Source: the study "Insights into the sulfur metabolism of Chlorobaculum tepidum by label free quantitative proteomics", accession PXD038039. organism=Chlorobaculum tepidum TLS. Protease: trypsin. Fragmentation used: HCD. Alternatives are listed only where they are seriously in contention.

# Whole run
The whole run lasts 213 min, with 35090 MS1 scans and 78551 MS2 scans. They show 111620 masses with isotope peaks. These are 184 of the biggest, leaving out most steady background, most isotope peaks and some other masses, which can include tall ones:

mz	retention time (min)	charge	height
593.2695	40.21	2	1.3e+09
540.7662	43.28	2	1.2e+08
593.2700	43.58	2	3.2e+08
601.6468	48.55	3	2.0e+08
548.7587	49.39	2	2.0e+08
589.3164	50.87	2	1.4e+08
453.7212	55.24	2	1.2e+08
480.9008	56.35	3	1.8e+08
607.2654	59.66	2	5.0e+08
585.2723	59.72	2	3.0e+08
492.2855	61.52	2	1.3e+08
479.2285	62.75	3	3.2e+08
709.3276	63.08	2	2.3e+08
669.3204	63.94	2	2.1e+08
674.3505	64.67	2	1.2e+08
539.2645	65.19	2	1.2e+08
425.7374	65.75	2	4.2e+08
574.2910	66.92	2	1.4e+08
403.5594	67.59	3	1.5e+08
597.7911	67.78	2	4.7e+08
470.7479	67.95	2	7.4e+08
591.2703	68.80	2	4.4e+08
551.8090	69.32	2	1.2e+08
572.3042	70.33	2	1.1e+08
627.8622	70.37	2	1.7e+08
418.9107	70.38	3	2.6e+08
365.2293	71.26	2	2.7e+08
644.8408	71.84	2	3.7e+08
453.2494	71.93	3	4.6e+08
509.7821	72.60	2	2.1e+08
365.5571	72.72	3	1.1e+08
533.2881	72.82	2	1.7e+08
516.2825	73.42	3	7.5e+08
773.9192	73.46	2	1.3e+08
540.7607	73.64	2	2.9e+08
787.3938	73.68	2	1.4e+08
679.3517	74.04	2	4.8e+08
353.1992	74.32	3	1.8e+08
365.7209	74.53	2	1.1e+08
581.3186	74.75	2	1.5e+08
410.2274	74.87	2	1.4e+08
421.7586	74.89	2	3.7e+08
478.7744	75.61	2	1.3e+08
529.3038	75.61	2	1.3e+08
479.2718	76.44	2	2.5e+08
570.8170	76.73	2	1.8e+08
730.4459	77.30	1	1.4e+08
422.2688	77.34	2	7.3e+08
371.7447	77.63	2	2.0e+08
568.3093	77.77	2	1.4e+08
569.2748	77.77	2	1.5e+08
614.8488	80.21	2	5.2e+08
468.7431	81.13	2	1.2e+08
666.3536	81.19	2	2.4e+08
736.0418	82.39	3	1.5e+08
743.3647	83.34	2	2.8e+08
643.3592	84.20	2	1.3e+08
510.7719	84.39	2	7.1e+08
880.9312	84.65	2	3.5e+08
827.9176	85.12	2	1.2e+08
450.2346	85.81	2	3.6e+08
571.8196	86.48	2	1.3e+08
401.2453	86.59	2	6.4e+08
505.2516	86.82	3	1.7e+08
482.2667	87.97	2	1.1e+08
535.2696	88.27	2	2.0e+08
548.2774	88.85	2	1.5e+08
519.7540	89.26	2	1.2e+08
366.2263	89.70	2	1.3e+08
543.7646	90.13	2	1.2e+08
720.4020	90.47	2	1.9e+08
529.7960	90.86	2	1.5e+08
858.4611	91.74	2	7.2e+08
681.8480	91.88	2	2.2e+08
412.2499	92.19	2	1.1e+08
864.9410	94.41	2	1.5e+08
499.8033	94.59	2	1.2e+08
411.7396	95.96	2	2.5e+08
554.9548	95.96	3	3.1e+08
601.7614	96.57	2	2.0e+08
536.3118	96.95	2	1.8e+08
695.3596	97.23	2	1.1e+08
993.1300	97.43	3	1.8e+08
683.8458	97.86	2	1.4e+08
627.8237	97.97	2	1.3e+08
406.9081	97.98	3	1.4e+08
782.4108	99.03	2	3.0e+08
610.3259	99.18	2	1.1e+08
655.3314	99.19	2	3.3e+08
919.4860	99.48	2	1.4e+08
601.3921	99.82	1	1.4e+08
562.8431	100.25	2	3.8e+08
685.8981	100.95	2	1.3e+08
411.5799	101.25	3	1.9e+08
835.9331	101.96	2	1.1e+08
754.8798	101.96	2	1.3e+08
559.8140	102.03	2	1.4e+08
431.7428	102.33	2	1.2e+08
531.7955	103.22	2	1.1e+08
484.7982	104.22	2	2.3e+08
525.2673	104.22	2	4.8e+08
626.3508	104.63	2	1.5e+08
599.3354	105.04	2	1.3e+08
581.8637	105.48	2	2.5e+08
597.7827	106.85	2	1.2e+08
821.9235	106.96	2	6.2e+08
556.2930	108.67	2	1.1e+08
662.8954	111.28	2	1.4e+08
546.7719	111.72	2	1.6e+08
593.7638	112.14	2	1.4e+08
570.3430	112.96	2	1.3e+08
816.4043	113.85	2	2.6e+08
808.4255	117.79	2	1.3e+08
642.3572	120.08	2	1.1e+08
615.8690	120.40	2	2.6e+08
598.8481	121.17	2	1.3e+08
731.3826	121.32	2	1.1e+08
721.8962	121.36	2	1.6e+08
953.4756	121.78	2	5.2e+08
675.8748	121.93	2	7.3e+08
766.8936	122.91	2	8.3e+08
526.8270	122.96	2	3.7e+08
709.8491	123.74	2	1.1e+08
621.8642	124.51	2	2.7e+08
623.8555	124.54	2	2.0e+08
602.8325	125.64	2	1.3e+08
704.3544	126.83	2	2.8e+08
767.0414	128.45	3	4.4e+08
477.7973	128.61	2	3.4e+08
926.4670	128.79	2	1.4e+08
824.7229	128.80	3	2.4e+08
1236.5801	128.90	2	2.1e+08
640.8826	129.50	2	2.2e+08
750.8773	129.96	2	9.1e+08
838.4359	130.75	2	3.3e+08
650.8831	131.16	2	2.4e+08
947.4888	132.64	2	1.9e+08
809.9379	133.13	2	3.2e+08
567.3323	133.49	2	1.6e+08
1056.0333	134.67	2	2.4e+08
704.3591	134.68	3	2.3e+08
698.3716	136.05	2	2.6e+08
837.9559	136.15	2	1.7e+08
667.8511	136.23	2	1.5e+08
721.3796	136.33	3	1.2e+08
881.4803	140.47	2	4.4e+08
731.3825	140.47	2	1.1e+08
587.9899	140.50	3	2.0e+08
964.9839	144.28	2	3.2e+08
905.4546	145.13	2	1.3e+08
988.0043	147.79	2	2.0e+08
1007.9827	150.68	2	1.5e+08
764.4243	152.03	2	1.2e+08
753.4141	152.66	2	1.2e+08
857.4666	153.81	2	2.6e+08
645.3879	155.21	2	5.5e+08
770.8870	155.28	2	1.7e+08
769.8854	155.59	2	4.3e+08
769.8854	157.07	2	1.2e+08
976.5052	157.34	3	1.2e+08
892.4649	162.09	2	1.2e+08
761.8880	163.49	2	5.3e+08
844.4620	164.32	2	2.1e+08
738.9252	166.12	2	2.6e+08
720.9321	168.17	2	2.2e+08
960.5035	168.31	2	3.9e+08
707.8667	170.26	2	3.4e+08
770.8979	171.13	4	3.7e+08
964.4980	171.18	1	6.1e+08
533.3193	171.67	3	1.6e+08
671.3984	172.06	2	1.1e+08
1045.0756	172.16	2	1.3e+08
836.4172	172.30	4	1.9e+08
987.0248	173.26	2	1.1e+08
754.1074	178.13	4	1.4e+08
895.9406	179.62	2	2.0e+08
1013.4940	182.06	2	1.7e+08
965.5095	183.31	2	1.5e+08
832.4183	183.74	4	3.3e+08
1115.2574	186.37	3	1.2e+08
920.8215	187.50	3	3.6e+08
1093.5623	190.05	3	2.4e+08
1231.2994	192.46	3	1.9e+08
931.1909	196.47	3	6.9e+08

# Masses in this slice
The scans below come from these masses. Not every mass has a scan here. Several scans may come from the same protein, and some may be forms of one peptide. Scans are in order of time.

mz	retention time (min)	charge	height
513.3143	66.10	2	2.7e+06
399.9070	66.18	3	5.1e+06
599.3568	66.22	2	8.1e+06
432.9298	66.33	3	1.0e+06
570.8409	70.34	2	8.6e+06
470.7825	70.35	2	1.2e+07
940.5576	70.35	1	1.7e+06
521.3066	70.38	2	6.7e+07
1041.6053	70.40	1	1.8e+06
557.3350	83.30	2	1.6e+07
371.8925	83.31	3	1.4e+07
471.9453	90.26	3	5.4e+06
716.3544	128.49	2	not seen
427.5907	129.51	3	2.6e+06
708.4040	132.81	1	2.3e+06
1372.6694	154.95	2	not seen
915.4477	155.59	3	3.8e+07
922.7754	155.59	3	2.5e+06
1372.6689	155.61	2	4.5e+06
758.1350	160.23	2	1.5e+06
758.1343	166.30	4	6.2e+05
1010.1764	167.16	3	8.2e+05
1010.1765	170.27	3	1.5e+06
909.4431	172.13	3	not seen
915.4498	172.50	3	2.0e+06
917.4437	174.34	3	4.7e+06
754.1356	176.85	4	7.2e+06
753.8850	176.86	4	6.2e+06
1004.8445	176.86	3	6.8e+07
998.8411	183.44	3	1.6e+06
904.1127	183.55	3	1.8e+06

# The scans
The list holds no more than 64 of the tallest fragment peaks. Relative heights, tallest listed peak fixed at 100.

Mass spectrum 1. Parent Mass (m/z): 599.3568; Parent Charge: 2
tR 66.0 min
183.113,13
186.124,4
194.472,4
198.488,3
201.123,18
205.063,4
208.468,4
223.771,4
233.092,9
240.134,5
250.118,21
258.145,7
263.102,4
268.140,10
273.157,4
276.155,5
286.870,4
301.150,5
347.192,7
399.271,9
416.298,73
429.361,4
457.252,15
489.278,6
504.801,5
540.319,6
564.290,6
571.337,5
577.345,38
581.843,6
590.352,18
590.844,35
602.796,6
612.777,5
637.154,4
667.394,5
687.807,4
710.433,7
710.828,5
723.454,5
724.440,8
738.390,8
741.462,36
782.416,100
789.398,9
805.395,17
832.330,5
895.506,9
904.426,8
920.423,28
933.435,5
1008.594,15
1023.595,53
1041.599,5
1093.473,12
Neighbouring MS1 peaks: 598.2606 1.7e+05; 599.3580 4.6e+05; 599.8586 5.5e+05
Fragment ions: 416.298: y3 +LKR, 741.462: y6 +PID, 301.150: b4, 457.252: b5 +R, 667.394: b7 +PI, 782.416: b8 +D, 895.506: b9 +L, 1023.595: b10 +K, 399.271: y3-NH3, 723.454: y6-H2O, 724.440: y6-NH3, 1008.594: y9-NH3, 504.801: y9-NH3++, 540.319: y10-NH3++, 273.157: a4, 590.352: prec-H2O++, 590.844: prec-NH3++
Top candidate: TAGARPIDLKR (0.99)

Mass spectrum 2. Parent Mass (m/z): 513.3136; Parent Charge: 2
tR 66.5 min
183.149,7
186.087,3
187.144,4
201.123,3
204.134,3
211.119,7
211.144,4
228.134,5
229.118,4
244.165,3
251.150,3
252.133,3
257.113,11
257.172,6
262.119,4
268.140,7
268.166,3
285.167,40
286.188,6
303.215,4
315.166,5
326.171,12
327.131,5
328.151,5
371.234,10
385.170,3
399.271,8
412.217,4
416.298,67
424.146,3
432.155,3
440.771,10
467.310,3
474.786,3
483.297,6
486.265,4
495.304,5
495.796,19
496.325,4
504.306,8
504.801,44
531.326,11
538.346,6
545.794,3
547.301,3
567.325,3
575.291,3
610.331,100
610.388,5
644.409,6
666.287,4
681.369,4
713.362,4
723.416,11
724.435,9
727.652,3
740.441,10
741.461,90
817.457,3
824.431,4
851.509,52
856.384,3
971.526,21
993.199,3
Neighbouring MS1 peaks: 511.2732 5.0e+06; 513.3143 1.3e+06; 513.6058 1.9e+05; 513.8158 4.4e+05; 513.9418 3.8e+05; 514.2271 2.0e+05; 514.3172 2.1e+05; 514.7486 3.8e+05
Against scan 1, the neutral mass is about 172.09 Da lighter. The peaks in common include that scan's y3 and y6. Shifted by that mass: that scan's b5 to 285.167 (b3 here), b7 to 495.304 (b5 here), b8 to 610.331 (b6 here), b9 to 723.416 (b7 here), b10 to 851.509 (b8 here).
Fragment ions: 303.215: y2 +KR, 416.298: y3 +L, 531.326: y4 +D, 644.409: y5 +I, 741.461: y6 +P, 371.234: y6++, 285.167: b3 +GAR, 495.304: b5 +PI, 610.331: b6 +D, 723.416: b7 +L, 851.509: b8 +K, 286.188: y2-NH3, 399.271: y3-NH3, 724.435: y6-NH3, 440.771: y7-NH3++, 268.140: b3-NH3, 257.172: a3, 467.310: a5, 504.306: prec-H2O++, 504.801: prec-NH3++, 183.149: int PI-CO, 201.123: int ID-CO, 211.144: int PI, 229.118: int ID, 326.171: int PID
Top candidate: GARPIDLKR (0.99)

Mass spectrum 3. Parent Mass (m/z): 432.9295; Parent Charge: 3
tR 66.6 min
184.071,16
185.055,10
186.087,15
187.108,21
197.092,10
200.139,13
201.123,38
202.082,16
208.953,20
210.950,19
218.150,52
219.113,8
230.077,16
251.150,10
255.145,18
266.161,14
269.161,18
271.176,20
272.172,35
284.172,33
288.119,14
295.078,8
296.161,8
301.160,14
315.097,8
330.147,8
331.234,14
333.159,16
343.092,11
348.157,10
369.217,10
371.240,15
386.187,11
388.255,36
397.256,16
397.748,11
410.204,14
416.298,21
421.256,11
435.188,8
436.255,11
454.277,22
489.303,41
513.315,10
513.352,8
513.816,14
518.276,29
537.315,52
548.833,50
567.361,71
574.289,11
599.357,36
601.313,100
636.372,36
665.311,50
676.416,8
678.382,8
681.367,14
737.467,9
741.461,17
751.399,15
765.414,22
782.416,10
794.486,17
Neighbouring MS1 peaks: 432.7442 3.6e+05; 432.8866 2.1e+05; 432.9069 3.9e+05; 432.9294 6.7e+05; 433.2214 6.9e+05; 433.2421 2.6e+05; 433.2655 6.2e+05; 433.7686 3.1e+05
Fragment ions: 416.298: y3 +LKR, 741.461: y6 +PID, 513.315: y9++ +GAR, 548.833: y10++ +A, 599.357: y11++ +T, 201.123: b2 +VT, 200.139: y3-NH3++
Top candidate: VTAGARPIDLKR (0.99)

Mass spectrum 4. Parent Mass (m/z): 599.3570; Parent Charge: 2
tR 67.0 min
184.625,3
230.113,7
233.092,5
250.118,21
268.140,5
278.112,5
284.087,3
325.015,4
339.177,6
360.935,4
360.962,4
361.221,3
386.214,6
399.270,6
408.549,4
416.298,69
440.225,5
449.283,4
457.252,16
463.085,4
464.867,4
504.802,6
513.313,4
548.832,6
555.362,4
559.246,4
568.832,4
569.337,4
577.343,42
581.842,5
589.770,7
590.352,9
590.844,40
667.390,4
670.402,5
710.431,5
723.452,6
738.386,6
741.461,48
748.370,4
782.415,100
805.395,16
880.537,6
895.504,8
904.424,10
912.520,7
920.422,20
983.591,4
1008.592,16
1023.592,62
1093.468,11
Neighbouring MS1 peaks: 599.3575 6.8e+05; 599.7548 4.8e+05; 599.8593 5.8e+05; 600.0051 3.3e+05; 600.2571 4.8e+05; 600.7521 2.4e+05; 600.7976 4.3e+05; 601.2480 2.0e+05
The same precursor as scan 1. Shared peaks include scan 1's b5, b7, b8, b9, b10, y3 and y6.
Fragment ions: 416.298: y3 +LKR, 741.461: y6 +PID, 449.283: y7++ +R, 513.313: y9++ +GA, 548.832: y10++ +A, 230.113: b3 +TAG, 457.252: b5 +AR, 667.390: b7 +PI, 782.415: b8 +D, 895.504: b9 +L, 1023.592: b10 +K, 399.270: y3-NH3, 723.452: y6-H2O, 880.537: y7-NH3, 1008.592: y9-NH3, 504.802: y9-NH3++, 440.225: b5-NH3, 590.352: prec-H2O++, 590.844: prec-NH3++
Top candidate: TAGARPIDLKR (0.99)

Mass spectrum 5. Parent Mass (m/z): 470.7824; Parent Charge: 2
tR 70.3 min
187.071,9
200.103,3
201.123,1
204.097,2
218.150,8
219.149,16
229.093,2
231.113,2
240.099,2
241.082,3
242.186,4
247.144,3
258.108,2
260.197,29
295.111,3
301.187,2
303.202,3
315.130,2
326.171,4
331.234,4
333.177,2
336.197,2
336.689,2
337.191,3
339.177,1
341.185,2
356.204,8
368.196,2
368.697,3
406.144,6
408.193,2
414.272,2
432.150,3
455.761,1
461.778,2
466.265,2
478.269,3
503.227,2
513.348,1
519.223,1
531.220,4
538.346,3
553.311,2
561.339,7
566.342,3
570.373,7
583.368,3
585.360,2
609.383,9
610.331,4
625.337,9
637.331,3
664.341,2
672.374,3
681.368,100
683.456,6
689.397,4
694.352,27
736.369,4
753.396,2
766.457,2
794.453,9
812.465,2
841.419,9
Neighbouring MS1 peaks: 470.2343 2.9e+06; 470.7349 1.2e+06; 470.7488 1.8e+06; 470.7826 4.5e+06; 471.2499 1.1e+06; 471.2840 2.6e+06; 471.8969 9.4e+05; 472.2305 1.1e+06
Fragment ions: 260.197: y2 +LK, 585.360: y5 +PID, 200.103: b3 +AGA, 356.204: b4 +R, 566.342: b6 +PI, 681.368: b7 +D, 341.185: b7++, 794.453: b8 +L, 242.186: y2-H2O, 339.177: b4-NH3, 664.341: b7-NH3, 538.346: a6, 766.457: a8, 461.778: prec-H2O++, 326.171: int PID
Top candidate: AGARPIDLK (0.95)

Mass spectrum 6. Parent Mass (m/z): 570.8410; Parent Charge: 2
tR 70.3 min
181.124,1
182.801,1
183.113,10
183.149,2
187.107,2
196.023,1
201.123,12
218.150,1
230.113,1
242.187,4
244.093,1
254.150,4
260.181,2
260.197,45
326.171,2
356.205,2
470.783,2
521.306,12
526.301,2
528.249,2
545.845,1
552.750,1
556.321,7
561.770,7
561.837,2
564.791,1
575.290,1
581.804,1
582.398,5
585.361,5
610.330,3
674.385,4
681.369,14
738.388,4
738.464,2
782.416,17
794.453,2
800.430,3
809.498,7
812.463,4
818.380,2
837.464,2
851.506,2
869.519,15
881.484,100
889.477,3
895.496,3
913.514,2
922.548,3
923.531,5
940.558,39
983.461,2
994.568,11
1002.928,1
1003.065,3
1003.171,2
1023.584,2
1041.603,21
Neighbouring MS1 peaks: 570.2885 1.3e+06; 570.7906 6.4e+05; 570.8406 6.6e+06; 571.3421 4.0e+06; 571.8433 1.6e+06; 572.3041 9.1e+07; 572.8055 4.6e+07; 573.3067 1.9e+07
Compared with scan 3, this peptide measures about 156.10 Da lighter. The peaks in common include that scan's b2. Shifted by that mass, divided by the ion's charge: scan 3's y3 to 260.197 (y2 here), y6 to 585.361 (y5 here), y10++ to 470.783 (y9++ here), y11++ to 521.306 (y10++ here).
Fragment ions: 260.197: y2 +LK, 585.361: y5 +PID, 869.519: y8 +GAR, 940.558: y9 +A, 470.783: y9++, 1041.603: y10 +T, 521.306: y10++, 201.123: b2 +VT, 556.321: b6, 881.484: b9 +PID, 994.568: b10 +L, 242.187: y2-H2O, 851.506: y8-H2O, 922.548: y9-H2O, 923.531: y9-NH3, 183.113: b2-H2O, 254.150: b3-H2O, 561.837: prec-H2O++, 230.113: int TAG, 326.171: int PID, 356.205: int AGAR
Top candidate: VTAGARPIDLK (0.99)

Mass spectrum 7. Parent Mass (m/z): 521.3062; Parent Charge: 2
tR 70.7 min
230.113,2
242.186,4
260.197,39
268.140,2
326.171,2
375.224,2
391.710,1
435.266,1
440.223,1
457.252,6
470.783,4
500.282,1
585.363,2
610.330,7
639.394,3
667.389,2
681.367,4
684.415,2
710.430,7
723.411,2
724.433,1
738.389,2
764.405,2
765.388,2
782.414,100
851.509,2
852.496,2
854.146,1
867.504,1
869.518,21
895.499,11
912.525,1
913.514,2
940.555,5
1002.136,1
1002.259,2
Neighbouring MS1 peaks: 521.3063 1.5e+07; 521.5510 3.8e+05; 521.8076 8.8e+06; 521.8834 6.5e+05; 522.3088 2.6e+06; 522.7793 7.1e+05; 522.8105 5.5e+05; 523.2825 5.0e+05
Relative to scan 6, this peptide measures about 99.07 Da lighter. The peaks in common include that scan's y2, y5, y8, y9 and y9++. Shifted by that mass: scan 6's b6 to 457.252 (b5 here), b9 to 782.414 (b8 here), b10 to 895.499 (b9 here).
Fragment ions: 260.197: y2 +LK, 375.224: y3 +D, 585.363: y5 +PI, 869.518: y8 +GAR, 435.266: y8++, 940.555: y9 +A, 470.783: y9++, 230.113: b3 +TAG, 457.252: b5 +AR, 667.389: b7 +PI, 782.414: b8 +D, 391.710: b8++, 895.499: b9 +L, 242.186: y2-H2O, 724.433: y6-NH3, 851.509: y8-H2O, 852.496: y8-NH3, 440.223: b5-NH3, 764.405: b8-H2O, 765.388: b8-NH3, 639.394: a7, 867.504: a9, 326.171: int PID
Top candidate: TAGARPIDLK (0.99)

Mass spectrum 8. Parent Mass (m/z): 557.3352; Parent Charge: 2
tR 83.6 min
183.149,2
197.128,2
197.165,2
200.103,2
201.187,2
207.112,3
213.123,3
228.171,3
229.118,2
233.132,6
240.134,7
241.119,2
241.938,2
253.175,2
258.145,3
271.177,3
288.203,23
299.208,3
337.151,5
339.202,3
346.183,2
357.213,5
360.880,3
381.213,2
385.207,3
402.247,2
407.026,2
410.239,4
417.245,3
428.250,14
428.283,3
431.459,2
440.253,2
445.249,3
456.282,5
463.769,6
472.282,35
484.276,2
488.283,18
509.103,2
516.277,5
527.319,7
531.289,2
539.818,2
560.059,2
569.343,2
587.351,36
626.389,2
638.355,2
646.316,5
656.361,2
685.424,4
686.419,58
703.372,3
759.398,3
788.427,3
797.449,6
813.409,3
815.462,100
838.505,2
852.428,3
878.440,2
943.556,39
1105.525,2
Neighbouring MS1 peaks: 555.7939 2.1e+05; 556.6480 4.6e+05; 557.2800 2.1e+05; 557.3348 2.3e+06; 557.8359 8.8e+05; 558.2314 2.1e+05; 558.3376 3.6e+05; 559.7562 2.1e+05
Fragment ions: 288.203: y2 +LR, 417.245: y3 +E, 488.283: y4 +A, 587.351: y5 +V, 686.419: y6 +V, 815.462: y7 +E, 943.556: y8 +K, 472.282: y8++, 299.208: b3 +AVK, 428.250: b4 +E, 527.319: b5 +V, 626.389: b6 +V, 271.177: y2-NH3, 569.343: y5-H2O, 797.449: y7-H2O, 463.769: y8-NH3++, 410.239: b4-H2O, 228.171: int VK, 229.118: int EV, 240.134: int KE-H2O, 258.145: int KE, 339.202: int VKE-H2O, 357.213: int VKE, 456.282: int VKEV
Top candidate: AVKEVVAELR (0.99)

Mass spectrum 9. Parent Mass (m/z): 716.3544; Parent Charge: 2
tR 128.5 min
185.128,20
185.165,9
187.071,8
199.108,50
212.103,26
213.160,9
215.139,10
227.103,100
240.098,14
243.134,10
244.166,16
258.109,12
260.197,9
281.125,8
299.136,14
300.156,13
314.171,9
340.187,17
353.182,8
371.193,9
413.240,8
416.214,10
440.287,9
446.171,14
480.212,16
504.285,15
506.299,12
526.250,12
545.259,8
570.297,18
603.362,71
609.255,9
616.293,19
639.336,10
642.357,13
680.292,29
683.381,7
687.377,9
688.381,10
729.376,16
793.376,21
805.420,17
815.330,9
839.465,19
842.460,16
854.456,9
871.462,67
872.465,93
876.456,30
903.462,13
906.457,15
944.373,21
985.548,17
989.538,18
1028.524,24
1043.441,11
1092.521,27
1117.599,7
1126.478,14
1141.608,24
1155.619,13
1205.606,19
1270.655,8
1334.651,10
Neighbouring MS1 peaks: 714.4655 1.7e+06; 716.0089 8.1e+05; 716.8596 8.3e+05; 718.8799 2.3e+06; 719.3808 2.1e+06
Fragment ions: 480.212: y4, 609.255: y5 +E, 680.292: y6 +A, 793.376: y7 +I, 906.457: y8 +L, 1092.521: y10 +GE, 1205.606: y11 +I, 1334.651: y12 +E, 227.103: b2 +PE, 340.187: b3 +I, 526.250: b5 +GE, 639.336: b6 +L, 416.214: y4-CH4SO, 545.259: y5-CH4SO, 616.293: y6-CH4SO, 729.376: y7-CH4SO, 842.460: y8-CH4SO, 1028.524: y10-CH4SO, 1141.608: y11-CH4SO, 1270.655: y12-CH4SO, 199.108: a2, 300.156: int EIG, 314.171: int IAE, 413.240: int IGEL
Top candidate: PEIGELIAEAM(+15.99)DK (0.99)

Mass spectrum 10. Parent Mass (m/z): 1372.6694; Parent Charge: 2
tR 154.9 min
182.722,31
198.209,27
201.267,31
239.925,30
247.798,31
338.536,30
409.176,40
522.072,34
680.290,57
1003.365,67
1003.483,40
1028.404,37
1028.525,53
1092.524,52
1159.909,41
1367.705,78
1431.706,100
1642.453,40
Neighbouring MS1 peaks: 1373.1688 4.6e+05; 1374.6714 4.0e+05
Fragment ions: 409.176: y3 +M(+15.99)DK, 680.290: y6 +AEA, 1092.524: y10, 1431.706: y13 +PEI, 1028.525: y10-CH4SO, 1367.705: y13-CH4SO
Top candidate: EIAQVGTISANNDPEIGELIAEAM(+15.99)DK (0.60)

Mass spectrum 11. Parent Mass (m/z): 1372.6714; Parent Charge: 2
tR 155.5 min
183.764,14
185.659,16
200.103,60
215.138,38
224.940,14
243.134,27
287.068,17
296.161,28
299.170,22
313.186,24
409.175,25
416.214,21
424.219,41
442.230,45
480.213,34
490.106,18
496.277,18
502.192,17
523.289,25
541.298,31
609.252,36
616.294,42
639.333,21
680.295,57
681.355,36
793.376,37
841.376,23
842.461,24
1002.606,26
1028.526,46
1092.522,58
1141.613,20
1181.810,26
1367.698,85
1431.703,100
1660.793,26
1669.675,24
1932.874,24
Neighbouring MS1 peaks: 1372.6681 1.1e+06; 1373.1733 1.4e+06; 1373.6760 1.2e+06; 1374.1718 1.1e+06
Against scan 9, this peptide measures about 1312.63 Da heavier. Shared peaks include that scan's y4, y5, y6, y7 and y10.
Fragment ions: 409.175: y3 +M(+15.99)DK, 480.213: y4 +A, 609.252: y5 +E, 680.295: y6 +A, 793.376: y7 +I, 1092.522: y10 +GEL, 1431.703: y13 +PEI, 1932.874: y18, 243.134: b2 +EI, 442.230: b4 +AQ, 541.298: b5 +V, 416.214: y4-CH4SO, 616.294: y6-CH4SO, 842.461: y8-CH4SO, 1028.526: y10-CH4SO, 1141.613: y11-CH4SO, 1367.698: y13-CH4SO, 296.161: b3-H2O, 424.219: b4-H2O, 523.289: b5-H2O, 681.355: b7-H2O, 215.138: a2, 200.103: int AQ, 299.170: int AQV, 313.186: int IAQ, 639.333: int PEIGEL
Top candidate: EIAQVGTISANNDPEIGELIAEAM(+15.99)DK (0.90)

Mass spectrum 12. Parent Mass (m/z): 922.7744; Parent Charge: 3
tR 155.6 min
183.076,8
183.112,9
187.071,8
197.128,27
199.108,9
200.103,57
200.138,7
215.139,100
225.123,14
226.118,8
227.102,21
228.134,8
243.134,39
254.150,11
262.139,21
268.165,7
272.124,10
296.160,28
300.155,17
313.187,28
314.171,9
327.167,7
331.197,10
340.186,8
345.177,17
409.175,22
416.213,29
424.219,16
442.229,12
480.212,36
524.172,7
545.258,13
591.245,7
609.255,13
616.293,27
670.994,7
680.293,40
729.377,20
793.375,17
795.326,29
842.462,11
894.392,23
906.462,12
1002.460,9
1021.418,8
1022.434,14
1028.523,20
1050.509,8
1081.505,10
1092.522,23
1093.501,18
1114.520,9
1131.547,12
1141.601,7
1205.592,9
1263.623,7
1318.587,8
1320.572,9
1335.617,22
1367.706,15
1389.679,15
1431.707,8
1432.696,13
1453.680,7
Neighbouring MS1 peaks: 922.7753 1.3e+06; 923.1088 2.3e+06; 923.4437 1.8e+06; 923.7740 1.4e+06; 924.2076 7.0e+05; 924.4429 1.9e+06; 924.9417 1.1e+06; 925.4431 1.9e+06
Compared with scan 11, this peptide measures about 21.97 Da heavier. The peaks in common include scan 11's b4, y3, y4, y5, y6, y7, y10 and y13.
Fragment ions: 262.139: y2 +DK, 409.175: y3 +M(+15.99), 480.212: y4 +A, 609.255: y5 +E, 680.293: y6 +A, 793.375: y7 +I, 906.462: y8 +L, 1092.522: y10 +GE, 1431.707: y13 +PEI, 243.134: b2 +EI, 314.171: b3 +A, 442.229: b4 +Q, 1335.617: b13, 345.177: y3-CH4SO, 416.213: y4-CH4SO, 545.258: y5-CH4SO, 591.245: y5-H2O, 616.293: y6-CH4SO, 729.377: y7-CH4SO, 842.462: y8-CH4SO, 1028.523: y10-CH4SO, 1367.706: y13-CH4SO, 225.123: b2-H2O, 296.160: b3-H2O, 424.219: b4-H2O, 1318.587: b13-NH3, 215.139: a2, 187.071: int GE, 199.108: int PE-CO, 200.103: int AQ, 200.138: int QV-CO, 227.102: int PE, 228.134: int QV, 272.124: int AEA, 300.155: int EIG, 313.187: int IAQ, 340.186: int PEI
Top candidate: EIAQVGTISANNDPEIGELIAEAM(+15.99)DK with a sodium ion in place of a proton (+21.982 Da) (unlocalised) (0.90)

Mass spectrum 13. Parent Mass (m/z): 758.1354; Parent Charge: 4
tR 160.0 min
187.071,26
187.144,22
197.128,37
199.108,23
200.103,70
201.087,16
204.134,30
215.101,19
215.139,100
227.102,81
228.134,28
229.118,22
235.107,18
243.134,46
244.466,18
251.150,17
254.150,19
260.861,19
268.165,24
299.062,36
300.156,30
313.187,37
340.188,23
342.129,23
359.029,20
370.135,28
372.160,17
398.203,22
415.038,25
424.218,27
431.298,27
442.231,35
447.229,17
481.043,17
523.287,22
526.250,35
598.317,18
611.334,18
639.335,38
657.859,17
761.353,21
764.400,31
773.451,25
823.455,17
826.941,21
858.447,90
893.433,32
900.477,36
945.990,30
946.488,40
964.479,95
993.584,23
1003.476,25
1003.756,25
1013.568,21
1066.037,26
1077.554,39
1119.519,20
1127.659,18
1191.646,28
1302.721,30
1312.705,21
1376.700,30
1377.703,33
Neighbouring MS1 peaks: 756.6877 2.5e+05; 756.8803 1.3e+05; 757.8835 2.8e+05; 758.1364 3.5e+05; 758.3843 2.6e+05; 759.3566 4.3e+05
Fragment ions: 204.134: y2 +GK, 431.298: y4 +KV, 764.400: y7 +AM(+15.99)D, 893.433: y8 +E, 447.229: y8++, 964.479: y9 +A, 1077.554: y10 +I, 1376.700: y13 +GEL, 858.447: y16++ +PEI, 243.134: b2 +EI, 442.231: b4 +AQ, 598.317: b6 +VG, 900.477: y9-CH4SO, 1013.568: y10-CH4SO, 1312.705: y13-CH4SO, 424.218: b4-H2O, 523.287: b5-H2O, 215.139: a2, 300.156: int EIG, 313.187: int IAQ, 340.188: int PEI, 342.129: int DPE, 526.250: int PEIGE, 639.335: int PEIGEL, 1377.703: y13 isotope
Top candidate: EIAQVGTISANNDPEIGELIAEAM(+15.99)DKVGK at M+1 (0.90)

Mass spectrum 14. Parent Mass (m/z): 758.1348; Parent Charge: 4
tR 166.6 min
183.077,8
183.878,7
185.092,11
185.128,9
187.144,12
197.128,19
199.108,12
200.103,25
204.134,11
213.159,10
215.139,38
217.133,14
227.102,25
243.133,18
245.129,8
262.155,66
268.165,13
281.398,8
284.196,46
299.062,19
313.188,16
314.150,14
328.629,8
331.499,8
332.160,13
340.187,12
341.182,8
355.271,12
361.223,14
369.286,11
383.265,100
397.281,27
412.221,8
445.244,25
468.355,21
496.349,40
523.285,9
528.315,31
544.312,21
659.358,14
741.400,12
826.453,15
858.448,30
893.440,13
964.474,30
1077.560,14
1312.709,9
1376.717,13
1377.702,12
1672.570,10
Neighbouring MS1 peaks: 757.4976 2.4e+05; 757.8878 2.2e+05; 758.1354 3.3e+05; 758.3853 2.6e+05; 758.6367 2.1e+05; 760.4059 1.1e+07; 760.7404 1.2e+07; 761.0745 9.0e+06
Fragment ions: 204.134: y2 +GK, 893.440: y8, 964.474: y9 +A, 1077.560: y10 +I, 1376.717: y13 +GEL, 858.448: y16++ +PEI, 243.133: b2 +EI, 528.315: y5-H2O, 1312.709: y13-CH4SO, 826.453: y16-CH4SO++, 523.285: b5-H2O, 215.139: a2, 313.188: int IAQ, 340.187: int PEI
Top candidate: EIAQVGTISANNDPEIGELIAEAM(+15.99)DKVGK at M+1 (0.90)

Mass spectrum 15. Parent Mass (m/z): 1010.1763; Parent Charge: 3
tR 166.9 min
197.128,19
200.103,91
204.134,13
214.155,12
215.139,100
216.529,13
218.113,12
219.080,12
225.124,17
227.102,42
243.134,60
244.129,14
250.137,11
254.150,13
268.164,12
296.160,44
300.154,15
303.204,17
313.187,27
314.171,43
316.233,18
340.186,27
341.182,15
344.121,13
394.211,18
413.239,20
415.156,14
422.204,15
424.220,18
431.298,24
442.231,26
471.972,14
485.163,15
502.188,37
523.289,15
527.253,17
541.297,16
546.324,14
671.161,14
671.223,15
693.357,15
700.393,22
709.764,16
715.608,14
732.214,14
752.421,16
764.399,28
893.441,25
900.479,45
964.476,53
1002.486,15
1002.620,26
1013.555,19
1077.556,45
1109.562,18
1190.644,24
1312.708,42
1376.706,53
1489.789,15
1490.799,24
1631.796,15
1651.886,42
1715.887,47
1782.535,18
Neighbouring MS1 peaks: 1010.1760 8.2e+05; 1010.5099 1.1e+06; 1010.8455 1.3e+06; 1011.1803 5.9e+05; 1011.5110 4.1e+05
Compared with scan 11, the neutral mass is about 284.18 Da heavier. Shared peaks include scan 11's b2, b4 and b5. Shifted by that mass: scan 11's y3 to 693.357 (y6 here), y4 to 764.399 (y7 here), y5 to 893.441 (y8 here), y6 to 964.476 (y9 here), y7 to 1077.556 (y10 here).
Fragment ions: 204.134: y2 +GK, 303.204: y3 +V, 431.298: y4 +K, 546.324: y5 +D, 693.357: y6 +M(+15.99), 764.399: y7 +A, 893.441: y8 +E, 964.476: y9 +A, 1077.556: y10 +I, 1190.644: y11 +L, 1376.706: y13 +GE, 1489.789: y14 +I, 1715.887: y16 +PE, 243.134: b2 +EI, 314.171: b3 +A, 442.231: b4 +Q, 541.297: b5 +V, 900.479: y9-CH4SO, 1013.555: y10-CH4SO, 1312.708: y13-CH4SO, 1651.886: y16-CH4SO, 225.124: b2-H2O, 296.160: b3-H2O, 424.220: b4-H2O, 523.289: b5-H2O, 215.139: a2, 200.103: int AQ, 219.080: int AM(+15.99), 227.102: int PE, 244.129: int DK, 300.154: int EIG, 313.187: int IAQ, 340.186: int PEI, 344.121: int NND, 413.239: int IGEL, 415.156: int ANND, 1490.799: y14 isotope
Top candidate: EIAQVGTISANNDPEIGELIAEAM(+15.99)DKVGK (0.99)

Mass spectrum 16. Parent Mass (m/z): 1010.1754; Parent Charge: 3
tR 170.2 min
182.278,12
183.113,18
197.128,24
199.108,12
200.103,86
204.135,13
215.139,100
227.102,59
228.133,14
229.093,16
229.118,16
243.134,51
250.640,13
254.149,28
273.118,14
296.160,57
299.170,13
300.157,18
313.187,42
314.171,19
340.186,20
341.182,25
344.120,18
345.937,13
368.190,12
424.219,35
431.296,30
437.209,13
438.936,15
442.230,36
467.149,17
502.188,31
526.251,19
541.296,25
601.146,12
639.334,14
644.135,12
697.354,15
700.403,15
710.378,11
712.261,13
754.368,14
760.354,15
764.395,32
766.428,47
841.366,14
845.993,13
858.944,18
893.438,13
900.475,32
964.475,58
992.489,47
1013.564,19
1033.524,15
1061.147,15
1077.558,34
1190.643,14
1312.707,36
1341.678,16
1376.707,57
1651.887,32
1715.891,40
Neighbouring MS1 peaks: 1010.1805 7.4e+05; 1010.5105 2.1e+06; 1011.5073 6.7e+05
Same precursor as scan 15, but 3 min later. Recurring here: that scan's y4, y7, y8, y9, y10, y11, y13 and y16.
Fragment ions: 204.135: y2 +GK, 431.296: y4 +KV, 764.395: y7 +AM(+15.99)D, 893.438: y8 +E, 964.475: y9 +A, 1077.558: y10 +I, 1190.643: y11 +L, 1376.707: y13 +GE, 1715.891: y16 +PEI, 243.134: b2 +EI, 314.171: b3 +A, 442.230: b4 +Q, 541.296: b5 +V, 700.403: y7-CH4SO, 900.475: y9-CH4SO, 1013.564: y10-CH4SO, 1312.707: y13-CH4SO, 1651.887: y16-CH4SO, 296.160: b3-H2O, 424.219: b4-H2O, 215.139: a2, 273.118: int SAN, 299.170: int AQV, 300.157: int EIG, 313.187: int IAQ, 340.186: int PEI, 344.120: int NND, 526.251: int PEIGE, 639.334: int PEIGEL
Top candidate: EIAQVGTISANNDPEIGELIAEAM(+15.99)DKVGK (0.90)

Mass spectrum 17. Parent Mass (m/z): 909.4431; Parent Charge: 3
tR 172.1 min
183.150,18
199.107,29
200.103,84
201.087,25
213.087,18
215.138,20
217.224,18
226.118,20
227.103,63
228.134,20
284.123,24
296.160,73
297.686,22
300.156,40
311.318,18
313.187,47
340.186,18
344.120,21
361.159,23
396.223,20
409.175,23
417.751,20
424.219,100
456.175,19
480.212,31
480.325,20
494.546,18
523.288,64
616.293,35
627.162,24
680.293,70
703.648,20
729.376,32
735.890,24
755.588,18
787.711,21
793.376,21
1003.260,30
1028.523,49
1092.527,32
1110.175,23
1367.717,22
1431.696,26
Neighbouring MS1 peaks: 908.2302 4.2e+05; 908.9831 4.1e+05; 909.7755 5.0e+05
Fragment ions: 409.175: y3 +M(+15.99)DK, 480.212: y4 +A, 680.293: y6 +AE, 793.376: y7 +I, 1092.527: y10 +GEL, 1431.696: y13 +PEI, 296.160: b3 +(-18.01)-EIA, 424.219: b4 +Q, 523.288: b5 +V, 616.293: y6-CH4SO, 729.376: y7-CH4SO, 1028.523: y10-CH4SO, 396.223: a4, 300.156: int EIG, 313.187: int IAQ, 340.186: int PEI, 344.120: int NND, 456.175: int NDPE
Top candidate: (-18.01)-EIAQVGTISANNDPEIGELIAEAM(+15.99)DK (0.40)

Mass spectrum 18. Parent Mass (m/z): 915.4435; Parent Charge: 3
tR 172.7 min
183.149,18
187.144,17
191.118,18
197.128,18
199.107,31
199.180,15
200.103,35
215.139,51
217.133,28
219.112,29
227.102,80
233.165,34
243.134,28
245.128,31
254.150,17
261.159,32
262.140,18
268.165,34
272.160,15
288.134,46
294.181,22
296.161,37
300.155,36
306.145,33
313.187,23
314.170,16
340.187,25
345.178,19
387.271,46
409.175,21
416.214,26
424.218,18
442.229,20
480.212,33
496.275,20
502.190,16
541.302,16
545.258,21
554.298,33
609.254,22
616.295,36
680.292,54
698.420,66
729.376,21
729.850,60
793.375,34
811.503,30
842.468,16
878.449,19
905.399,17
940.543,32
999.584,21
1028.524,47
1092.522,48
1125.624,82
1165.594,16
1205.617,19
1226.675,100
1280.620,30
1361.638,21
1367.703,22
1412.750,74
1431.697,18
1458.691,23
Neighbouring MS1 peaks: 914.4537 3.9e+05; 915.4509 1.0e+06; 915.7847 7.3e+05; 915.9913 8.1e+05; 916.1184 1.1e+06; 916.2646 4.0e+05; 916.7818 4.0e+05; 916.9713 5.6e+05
The same neutral mass as scan 11, at another charge, but 17 min later. The peaks in common include that scan's b5, y3, y4, y5, y6, y7, y10 and y13.
Fragment ions: 262.140: y2 +DK, 409.175: y3 +M(+15.99), 480.212: y4 +A, 609.254: y5 +E, 680.292: y6 +A, 793.375: y7 +I, 1092.522: y10 +GEL, 1205.617: y11 +I, 1431.697: y13 +PE, 243.134: b2 +EI, 314.170: b3 +A, 442.229: b4 +Q, 541.302: b5 +V, 345.178: y3-CH4SO, 416.214: y4-CH4SO, 545.258: y5-CH4SO, 616.295: y6-CH4SO, 729.376: y7-CH4SO, 1028.524: y10-CH4SO, 1367.703: y13-CH4SO, 296.161: b3-H2O, 424.218: b4-H2O, 215.139: a2, 254.150: int GTI-H2O, 272.160: int GTI, 300.155: int EIG, 313.187: int IAQ, 340.187: int PEI
Top candidate: EIAQVGTISANNDPEIGELIAEAM(+15.99)DK (0.90)
Probably co-isolated: AFSIWTGQELPVDLVR [z=2] - 219.112: b2, 306.145: b3, 387.271: y3, 698.420: y6, 811.503: y7, 940.543: y8, 1125.624: y10, 1226.675: y11, 1412.750: y12

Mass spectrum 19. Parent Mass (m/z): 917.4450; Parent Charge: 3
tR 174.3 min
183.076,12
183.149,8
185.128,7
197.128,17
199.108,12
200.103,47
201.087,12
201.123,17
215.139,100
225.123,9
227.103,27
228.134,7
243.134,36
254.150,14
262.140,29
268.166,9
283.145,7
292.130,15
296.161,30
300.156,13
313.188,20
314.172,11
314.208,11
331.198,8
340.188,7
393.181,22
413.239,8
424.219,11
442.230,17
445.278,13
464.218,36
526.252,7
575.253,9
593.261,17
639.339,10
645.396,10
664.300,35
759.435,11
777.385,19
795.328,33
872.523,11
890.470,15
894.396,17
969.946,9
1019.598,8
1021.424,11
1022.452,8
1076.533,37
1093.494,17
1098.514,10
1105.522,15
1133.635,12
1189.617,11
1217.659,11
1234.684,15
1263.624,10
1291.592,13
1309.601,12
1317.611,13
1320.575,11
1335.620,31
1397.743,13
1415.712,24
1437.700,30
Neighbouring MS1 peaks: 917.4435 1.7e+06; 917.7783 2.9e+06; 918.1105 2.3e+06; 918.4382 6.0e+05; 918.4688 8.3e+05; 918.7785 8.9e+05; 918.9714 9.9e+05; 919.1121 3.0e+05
Compared with scan 12, the neutral mass is about 15.99 Da lighter. The peaks in common include that scan's b2, b3, b4 and y2. Shifted by that mass: that scan's y3 to 393.181, y4 to 464.218, y5 to 593.261, y6 to 664.300, y7 to 777.385.
Fragment ions: 262.140: y2 +DK, 393.181: y3 +M, 464.218: y4 +A, 593.261: y5 +E, 664.300: y6 +A, 777.385: y7 +I, 890.470: y8 +L, 1076.533: y10 +GE, 1189.617: y11 +I, 1437.700: y13 +PE(+21.98), 969.946: y18++, 1105.522: y21++ +GTI, 243.134: b2 +EI, 314.172: b3 +A, 442.230: b4 +Q, 575.253: y5-H2O, 225.123: b2-H2O, 296.161: b3-H2O, 424.219: b4-H2O, 215.139: a2, 183.076: int AE-H2O, 185.128: int IA, 200.103: int AQ, 201.087: int AE, 201.123: int IS, 228.134: int QV, 300.156: int IGE, 313.188: int IAQ, 413.239: int IGEL
Top candidate: EIAQVGTISANNDPEIGELIAEAMDK with a sodium ion in place of a proton (+21.982 Da); the site is not settled (0.90)

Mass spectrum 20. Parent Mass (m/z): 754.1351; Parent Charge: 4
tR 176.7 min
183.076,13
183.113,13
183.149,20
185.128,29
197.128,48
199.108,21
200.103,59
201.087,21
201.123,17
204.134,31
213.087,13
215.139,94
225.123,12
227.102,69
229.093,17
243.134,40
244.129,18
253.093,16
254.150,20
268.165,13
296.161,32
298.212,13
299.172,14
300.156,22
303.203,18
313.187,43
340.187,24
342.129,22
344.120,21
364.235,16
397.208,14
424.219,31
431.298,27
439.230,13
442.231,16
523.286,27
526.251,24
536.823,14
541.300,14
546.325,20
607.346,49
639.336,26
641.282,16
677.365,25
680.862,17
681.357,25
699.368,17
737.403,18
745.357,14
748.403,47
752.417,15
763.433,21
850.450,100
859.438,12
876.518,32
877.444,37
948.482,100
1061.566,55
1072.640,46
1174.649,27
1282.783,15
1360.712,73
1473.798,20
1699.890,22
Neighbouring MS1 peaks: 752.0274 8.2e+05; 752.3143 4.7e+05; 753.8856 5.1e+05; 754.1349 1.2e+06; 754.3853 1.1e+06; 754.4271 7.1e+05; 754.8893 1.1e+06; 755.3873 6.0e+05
Fragment ions: 204.134: y2 +GK, 303.203: y3 +V, 431.298: y4 +K, 546.325: y5 +D, 677.365: y6 +M, 748.403: y7 +A, 877.444: y8 +E, 439.230: y8++, 948.482: y9 +A, 1061.566: y10 +I, 1174.649: y11 +L, 1360.712: y13 +GE, 680.862: y13++, 1473.798: y14 +I, 737.403: y14++, 1699.890: y16 +PE, 850.450: y16++, 243.134: b2 +EI, 442.231: b4 +AQ, 541.300: b5 +V, 699.368: b7 +GT, 859.438: y8-H2O, 225.123: b2-H2O, 296.161: b3-H2O, 424.219: b4-H2O, 523.286: b5-H2O, 681.357: b7-H2O, 215.139: a2, 183.076: int AE-H2O, 183.113: int IS-H2O, 185.128: int IA, 199.108: int PE-CO, 200.103: int AQ, 201.087: int AE, 201.123: int IS, 213.087: int DP, 227.102: int PE, 229.093: int NN, 244.129: int DK, 298.212: int LIA, 299.172: int AQV, 300.156: int EIG, 313.187: int IAQ, 340.187: int PEI, 342.129: int DPE, 344.120: int NND, 397.208: int PEIG, 526.251: int PEIGE, 639.336: int PEIGEL
Top candidate: EIAQVGTISANNDPEIGELIAEAMDKVGK at M+1 (0.95)

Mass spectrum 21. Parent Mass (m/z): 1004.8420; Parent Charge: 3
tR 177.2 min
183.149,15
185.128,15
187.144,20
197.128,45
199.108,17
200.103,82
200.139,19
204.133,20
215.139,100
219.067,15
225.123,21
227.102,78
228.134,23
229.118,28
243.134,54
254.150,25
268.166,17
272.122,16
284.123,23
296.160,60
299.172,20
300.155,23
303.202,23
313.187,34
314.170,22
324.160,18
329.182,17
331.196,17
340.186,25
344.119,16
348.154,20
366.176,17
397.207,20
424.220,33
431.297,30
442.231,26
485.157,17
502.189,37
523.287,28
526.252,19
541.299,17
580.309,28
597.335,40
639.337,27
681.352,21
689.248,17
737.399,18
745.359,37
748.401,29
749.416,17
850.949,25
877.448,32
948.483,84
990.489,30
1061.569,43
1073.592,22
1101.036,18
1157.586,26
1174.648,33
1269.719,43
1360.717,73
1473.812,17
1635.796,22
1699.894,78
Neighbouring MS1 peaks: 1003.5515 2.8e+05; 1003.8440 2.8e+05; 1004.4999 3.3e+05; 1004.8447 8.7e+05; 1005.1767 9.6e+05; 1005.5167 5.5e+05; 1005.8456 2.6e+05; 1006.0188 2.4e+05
Compared with scan 16, the neutral mass is about 16.00 Da lighter. Shared peaks include that scan's b2, b3, b4, b5, y2 and y4. Moved by the same mass: that scan's y7 to 748.401, y8 to 877.448, y9 to 948.483, y10 to 1061.569, y11 to 1174.648.
Fragment ions: 204.133: y2 +GK, 303.202: y3 +V, 431.297: y4 +K, 748.401: y7 +AMD, 877.448: y8 +E, 948.483: y9 +A, 1061.569: y10 +I, 1174.648: y11 +L, 1360.717: y13 +GE, 1473.812: y14 +I, 737.399: y14++, 1699.894: y16 +PE, 1101.036: y21++, 1157.586: y22++ +I, 243.134: b2 +EI, 314.170: b3 +A, 442.231: b4 +Q, 541.299: b5 +V, 225.123: b2-H2O, 296.160: b3-H2O, 424.220: b4-H2O, 523.287: b5-H2O, 580.309: b6-H2O, 681.352: b7-H2O, 1635.796: b16-NH3, 215.139: a2, 185.128: int IA, 199.108: int PE-CO, 200.103: int AQ, 200.139: int QV-CO, 227.102: int PE, 228.134: int QV, 272.122: int AEA, 299.172: int AQV, 300.155: int EIG, 313.187: int IAQ, 340.186: int PEI, 344.119: int NND, 397.207: int PEIG, 526.252: int PEIGE, 639.337: int PEIGEL
Top candidate: EIAQVGTISANNDPEIGELIAEAMDKVGK (0.99)

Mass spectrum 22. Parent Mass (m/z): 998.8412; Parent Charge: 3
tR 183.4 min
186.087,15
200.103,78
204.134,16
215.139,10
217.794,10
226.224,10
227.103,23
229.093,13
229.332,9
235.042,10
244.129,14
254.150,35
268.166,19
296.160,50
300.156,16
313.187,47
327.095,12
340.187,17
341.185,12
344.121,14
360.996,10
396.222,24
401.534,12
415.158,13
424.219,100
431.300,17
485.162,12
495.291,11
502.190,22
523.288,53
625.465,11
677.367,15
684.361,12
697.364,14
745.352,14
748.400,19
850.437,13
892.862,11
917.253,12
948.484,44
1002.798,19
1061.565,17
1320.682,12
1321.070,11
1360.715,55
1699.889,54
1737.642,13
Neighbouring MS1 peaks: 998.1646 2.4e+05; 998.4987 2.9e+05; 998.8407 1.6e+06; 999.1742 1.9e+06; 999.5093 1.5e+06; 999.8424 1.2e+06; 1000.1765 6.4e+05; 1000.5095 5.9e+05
Fragment ions: 204.134: y2 +GK, 431.300: y4 +KV, 677.367: y6 +MD, 748.400: y7 +A, 948.484: y9 +AE, 1061.565: y10 +I, 1360.715: y13 +GEL, 1699.889: y16 +PEI, 296.160: b3 +(-18.01)-EIA, 424.219: b4 +Q, 523.288: b5 +V, 268.166: a3, 396.222: a4, 495.291: a5, 186.087: int AN, 200.103: int AQ, 215.139: int TI, 227.103: int PE, 229.093: int NN, 244.129: int DK, 300.156: int EIG, 313.187: int IAQ, 340.187: int PEI, 344.121: int NND, 415.158: int ANND
Top candidate: (-18.01)-EIAQVGTISANNDPEIGELIAEAMDKVGK (0.35)

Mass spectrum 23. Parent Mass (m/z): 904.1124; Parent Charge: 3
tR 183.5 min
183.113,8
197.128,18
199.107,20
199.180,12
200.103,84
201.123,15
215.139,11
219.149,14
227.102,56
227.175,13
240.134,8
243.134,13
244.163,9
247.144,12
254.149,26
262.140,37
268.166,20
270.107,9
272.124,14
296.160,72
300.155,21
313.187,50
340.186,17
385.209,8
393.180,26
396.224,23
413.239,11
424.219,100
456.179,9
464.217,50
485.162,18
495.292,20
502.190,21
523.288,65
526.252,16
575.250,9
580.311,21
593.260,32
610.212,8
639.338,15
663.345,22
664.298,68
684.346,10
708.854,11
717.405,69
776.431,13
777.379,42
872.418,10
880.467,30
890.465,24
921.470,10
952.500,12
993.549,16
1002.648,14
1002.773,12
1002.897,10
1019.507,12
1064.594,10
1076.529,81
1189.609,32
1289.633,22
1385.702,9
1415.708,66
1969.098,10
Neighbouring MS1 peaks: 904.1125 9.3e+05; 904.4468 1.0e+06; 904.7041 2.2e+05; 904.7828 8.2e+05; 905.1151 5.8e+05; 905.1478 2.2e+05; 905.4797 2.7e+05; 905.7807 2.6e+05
Against scan 19, this peptide measures about 40.00 Da lighter. Recurring here: that scan's y3, y4, y5, y6, y7, y8, y10 and y11.
Fragment ions: 262.140: y2 +DK, 393.180: y3 +M, 464.217: y4 +A, 593.260: y5 +E, 664.298: y6 +A, 777.379: y7 +I, 890.465: y8 +L, 1019.507: y9 +E, 1076.529: y10 +G, 1189.609: y11 +I, 1415.708: y13 +PE, 296.160: b3 +(-18.01)-EIA, 424.219: b4 +Q, 523.288: b5 +V, 580.311: b6 +G, 575.250: y5-H2O, 663.345: b7-H2O, 776.431: b8-H2O, 197.128: a2, 268.166: a3, 396.224: a4, 495.292: a5, 183.113: int IS-H2O, 199.107: int PE-CO, 199.180: int LI-CO, 200.103: int AQ, 201.123: int IS, 215.139: int TI, 227.102: int PE, 227.175: int LI, 243.134: int EI, 272.124: int AEA, 300.155: int EIG, 313.187: int IAQ, 340.186: int PEI, 385.209: int IAEA, 413.239: int IGEL, 526.252: int PEIGE, 639.338: int PEIGEL
Top candidate: (-18.01)-EIAQVGTISANNDPEIGELIAEAMDK (0.70)

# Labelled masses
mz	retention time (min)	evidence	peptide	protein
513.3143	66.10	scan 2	GARPIDLKR	groEL
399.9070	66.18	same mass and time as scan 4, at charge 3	TAGARPIDLKR	groEL
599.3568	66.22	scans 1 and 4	TAGARPIDLKR	groEL
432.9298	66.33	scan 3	VTAGARPIDLKR	groEL
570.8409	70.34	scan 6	VTAGARPIDLK	groEL
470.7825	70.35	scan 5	AGARPIDLK	groEL
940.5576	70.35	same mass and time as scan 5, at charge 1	AGARPIDLK	groEL
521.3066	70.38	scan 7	TAGARPIDLK	groEL
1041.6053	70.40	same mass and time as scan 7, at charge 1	TAGARPIDLK	groEL
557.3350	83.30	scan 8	AVKEVVAELR	groEL
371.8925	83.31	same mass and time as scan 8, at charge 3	AVKEVVAELR	groEL
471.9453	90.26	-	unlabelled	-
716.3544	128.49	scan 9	PEIGELIAEAM(+15.99)DK	groEL
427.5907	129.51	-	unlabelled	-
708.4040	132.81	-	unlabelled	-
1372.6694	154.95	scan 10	EIAQVGTISANNDPEIGELIAEAM(+15.99)DK (uncertain)	groEL, if the peptide is right
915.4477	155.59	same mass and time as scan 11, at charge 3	EIAQVGTISANNDPEIGELIAEAM(+15.99)DK	groEL
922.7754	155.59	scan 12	EIAQVGTISANNDPEIGELIAEAM(+15.99)DK plus a sodium ion in place of a proton (+21.982 Da), site not determined	groEL
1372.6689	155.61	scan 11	EIAQVGTISANNDPEIGELIAEAM(+15.99)DK	groEL
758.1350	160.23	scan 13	EIAQVGTISANNDPEIGELIAEAM(+15.99)DKVGK at M+1	groEL
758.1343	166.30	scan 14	EIAQVGTISANNDPEIGELIAEAM(+15.99)DKVGK at M+1	groEL
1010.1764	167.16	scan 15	EIAQVGTISANNDPEIGELIAEAM(+15.99)DKVGK	groEL
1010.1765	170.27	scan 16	EIAQVGTISANNDPEIGELIAEAM(+15.99)DKVGK	groEL
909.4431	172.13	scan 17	(-18.01)-EIAQVGTISANNDPEIGELIAEAM(+15.99)DK (only a guess)	groEL, if the peptide is right
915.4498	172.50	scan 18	EIAQVGTISANNDPEIGELIAEAM(+15.99)DK	groEL
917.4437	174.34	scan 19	EIAQVGTISANNDPEIGELIAEAMDK + a sodium ion in place of a proton (+21.982 Da) (site open)	groEL
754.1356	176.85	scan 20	EIAQVGTISANNDPEIGELIAEAMDKVGK at M+1	groEL
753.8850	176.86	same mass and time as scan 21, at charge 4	EIAQVGTISANNDPEIGELIAEAMDKVGK	groEL
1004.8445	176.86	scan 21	EIAQVGTISANNDPEIGELIAEAMDKVGK	groEL
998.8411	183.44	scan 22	(-18.01)-EIAQVGTISANNDPEIGELIAEAMDKVGK (only a guess)	groEL, if the peptide is right
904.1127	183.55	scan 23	(-18.01)-EIAQVGTISANNDPEIGELIAEAMDK (uncertain)	groEL, if the peptide is right

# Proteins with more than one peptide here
- Scans 1, 2, 3, 4, 5, 6, 7, 8, 9, 11, 12, 13, 14, 15, 16, 18, 19, 20 and 21: 10 peptides of Chaperonin GroEL (groEL, Q8KF02). These scans cover residues 107-118, 123-132 and 143-171 of its 545 residues. Scans 10, 17, 22 and 23 may belong here too.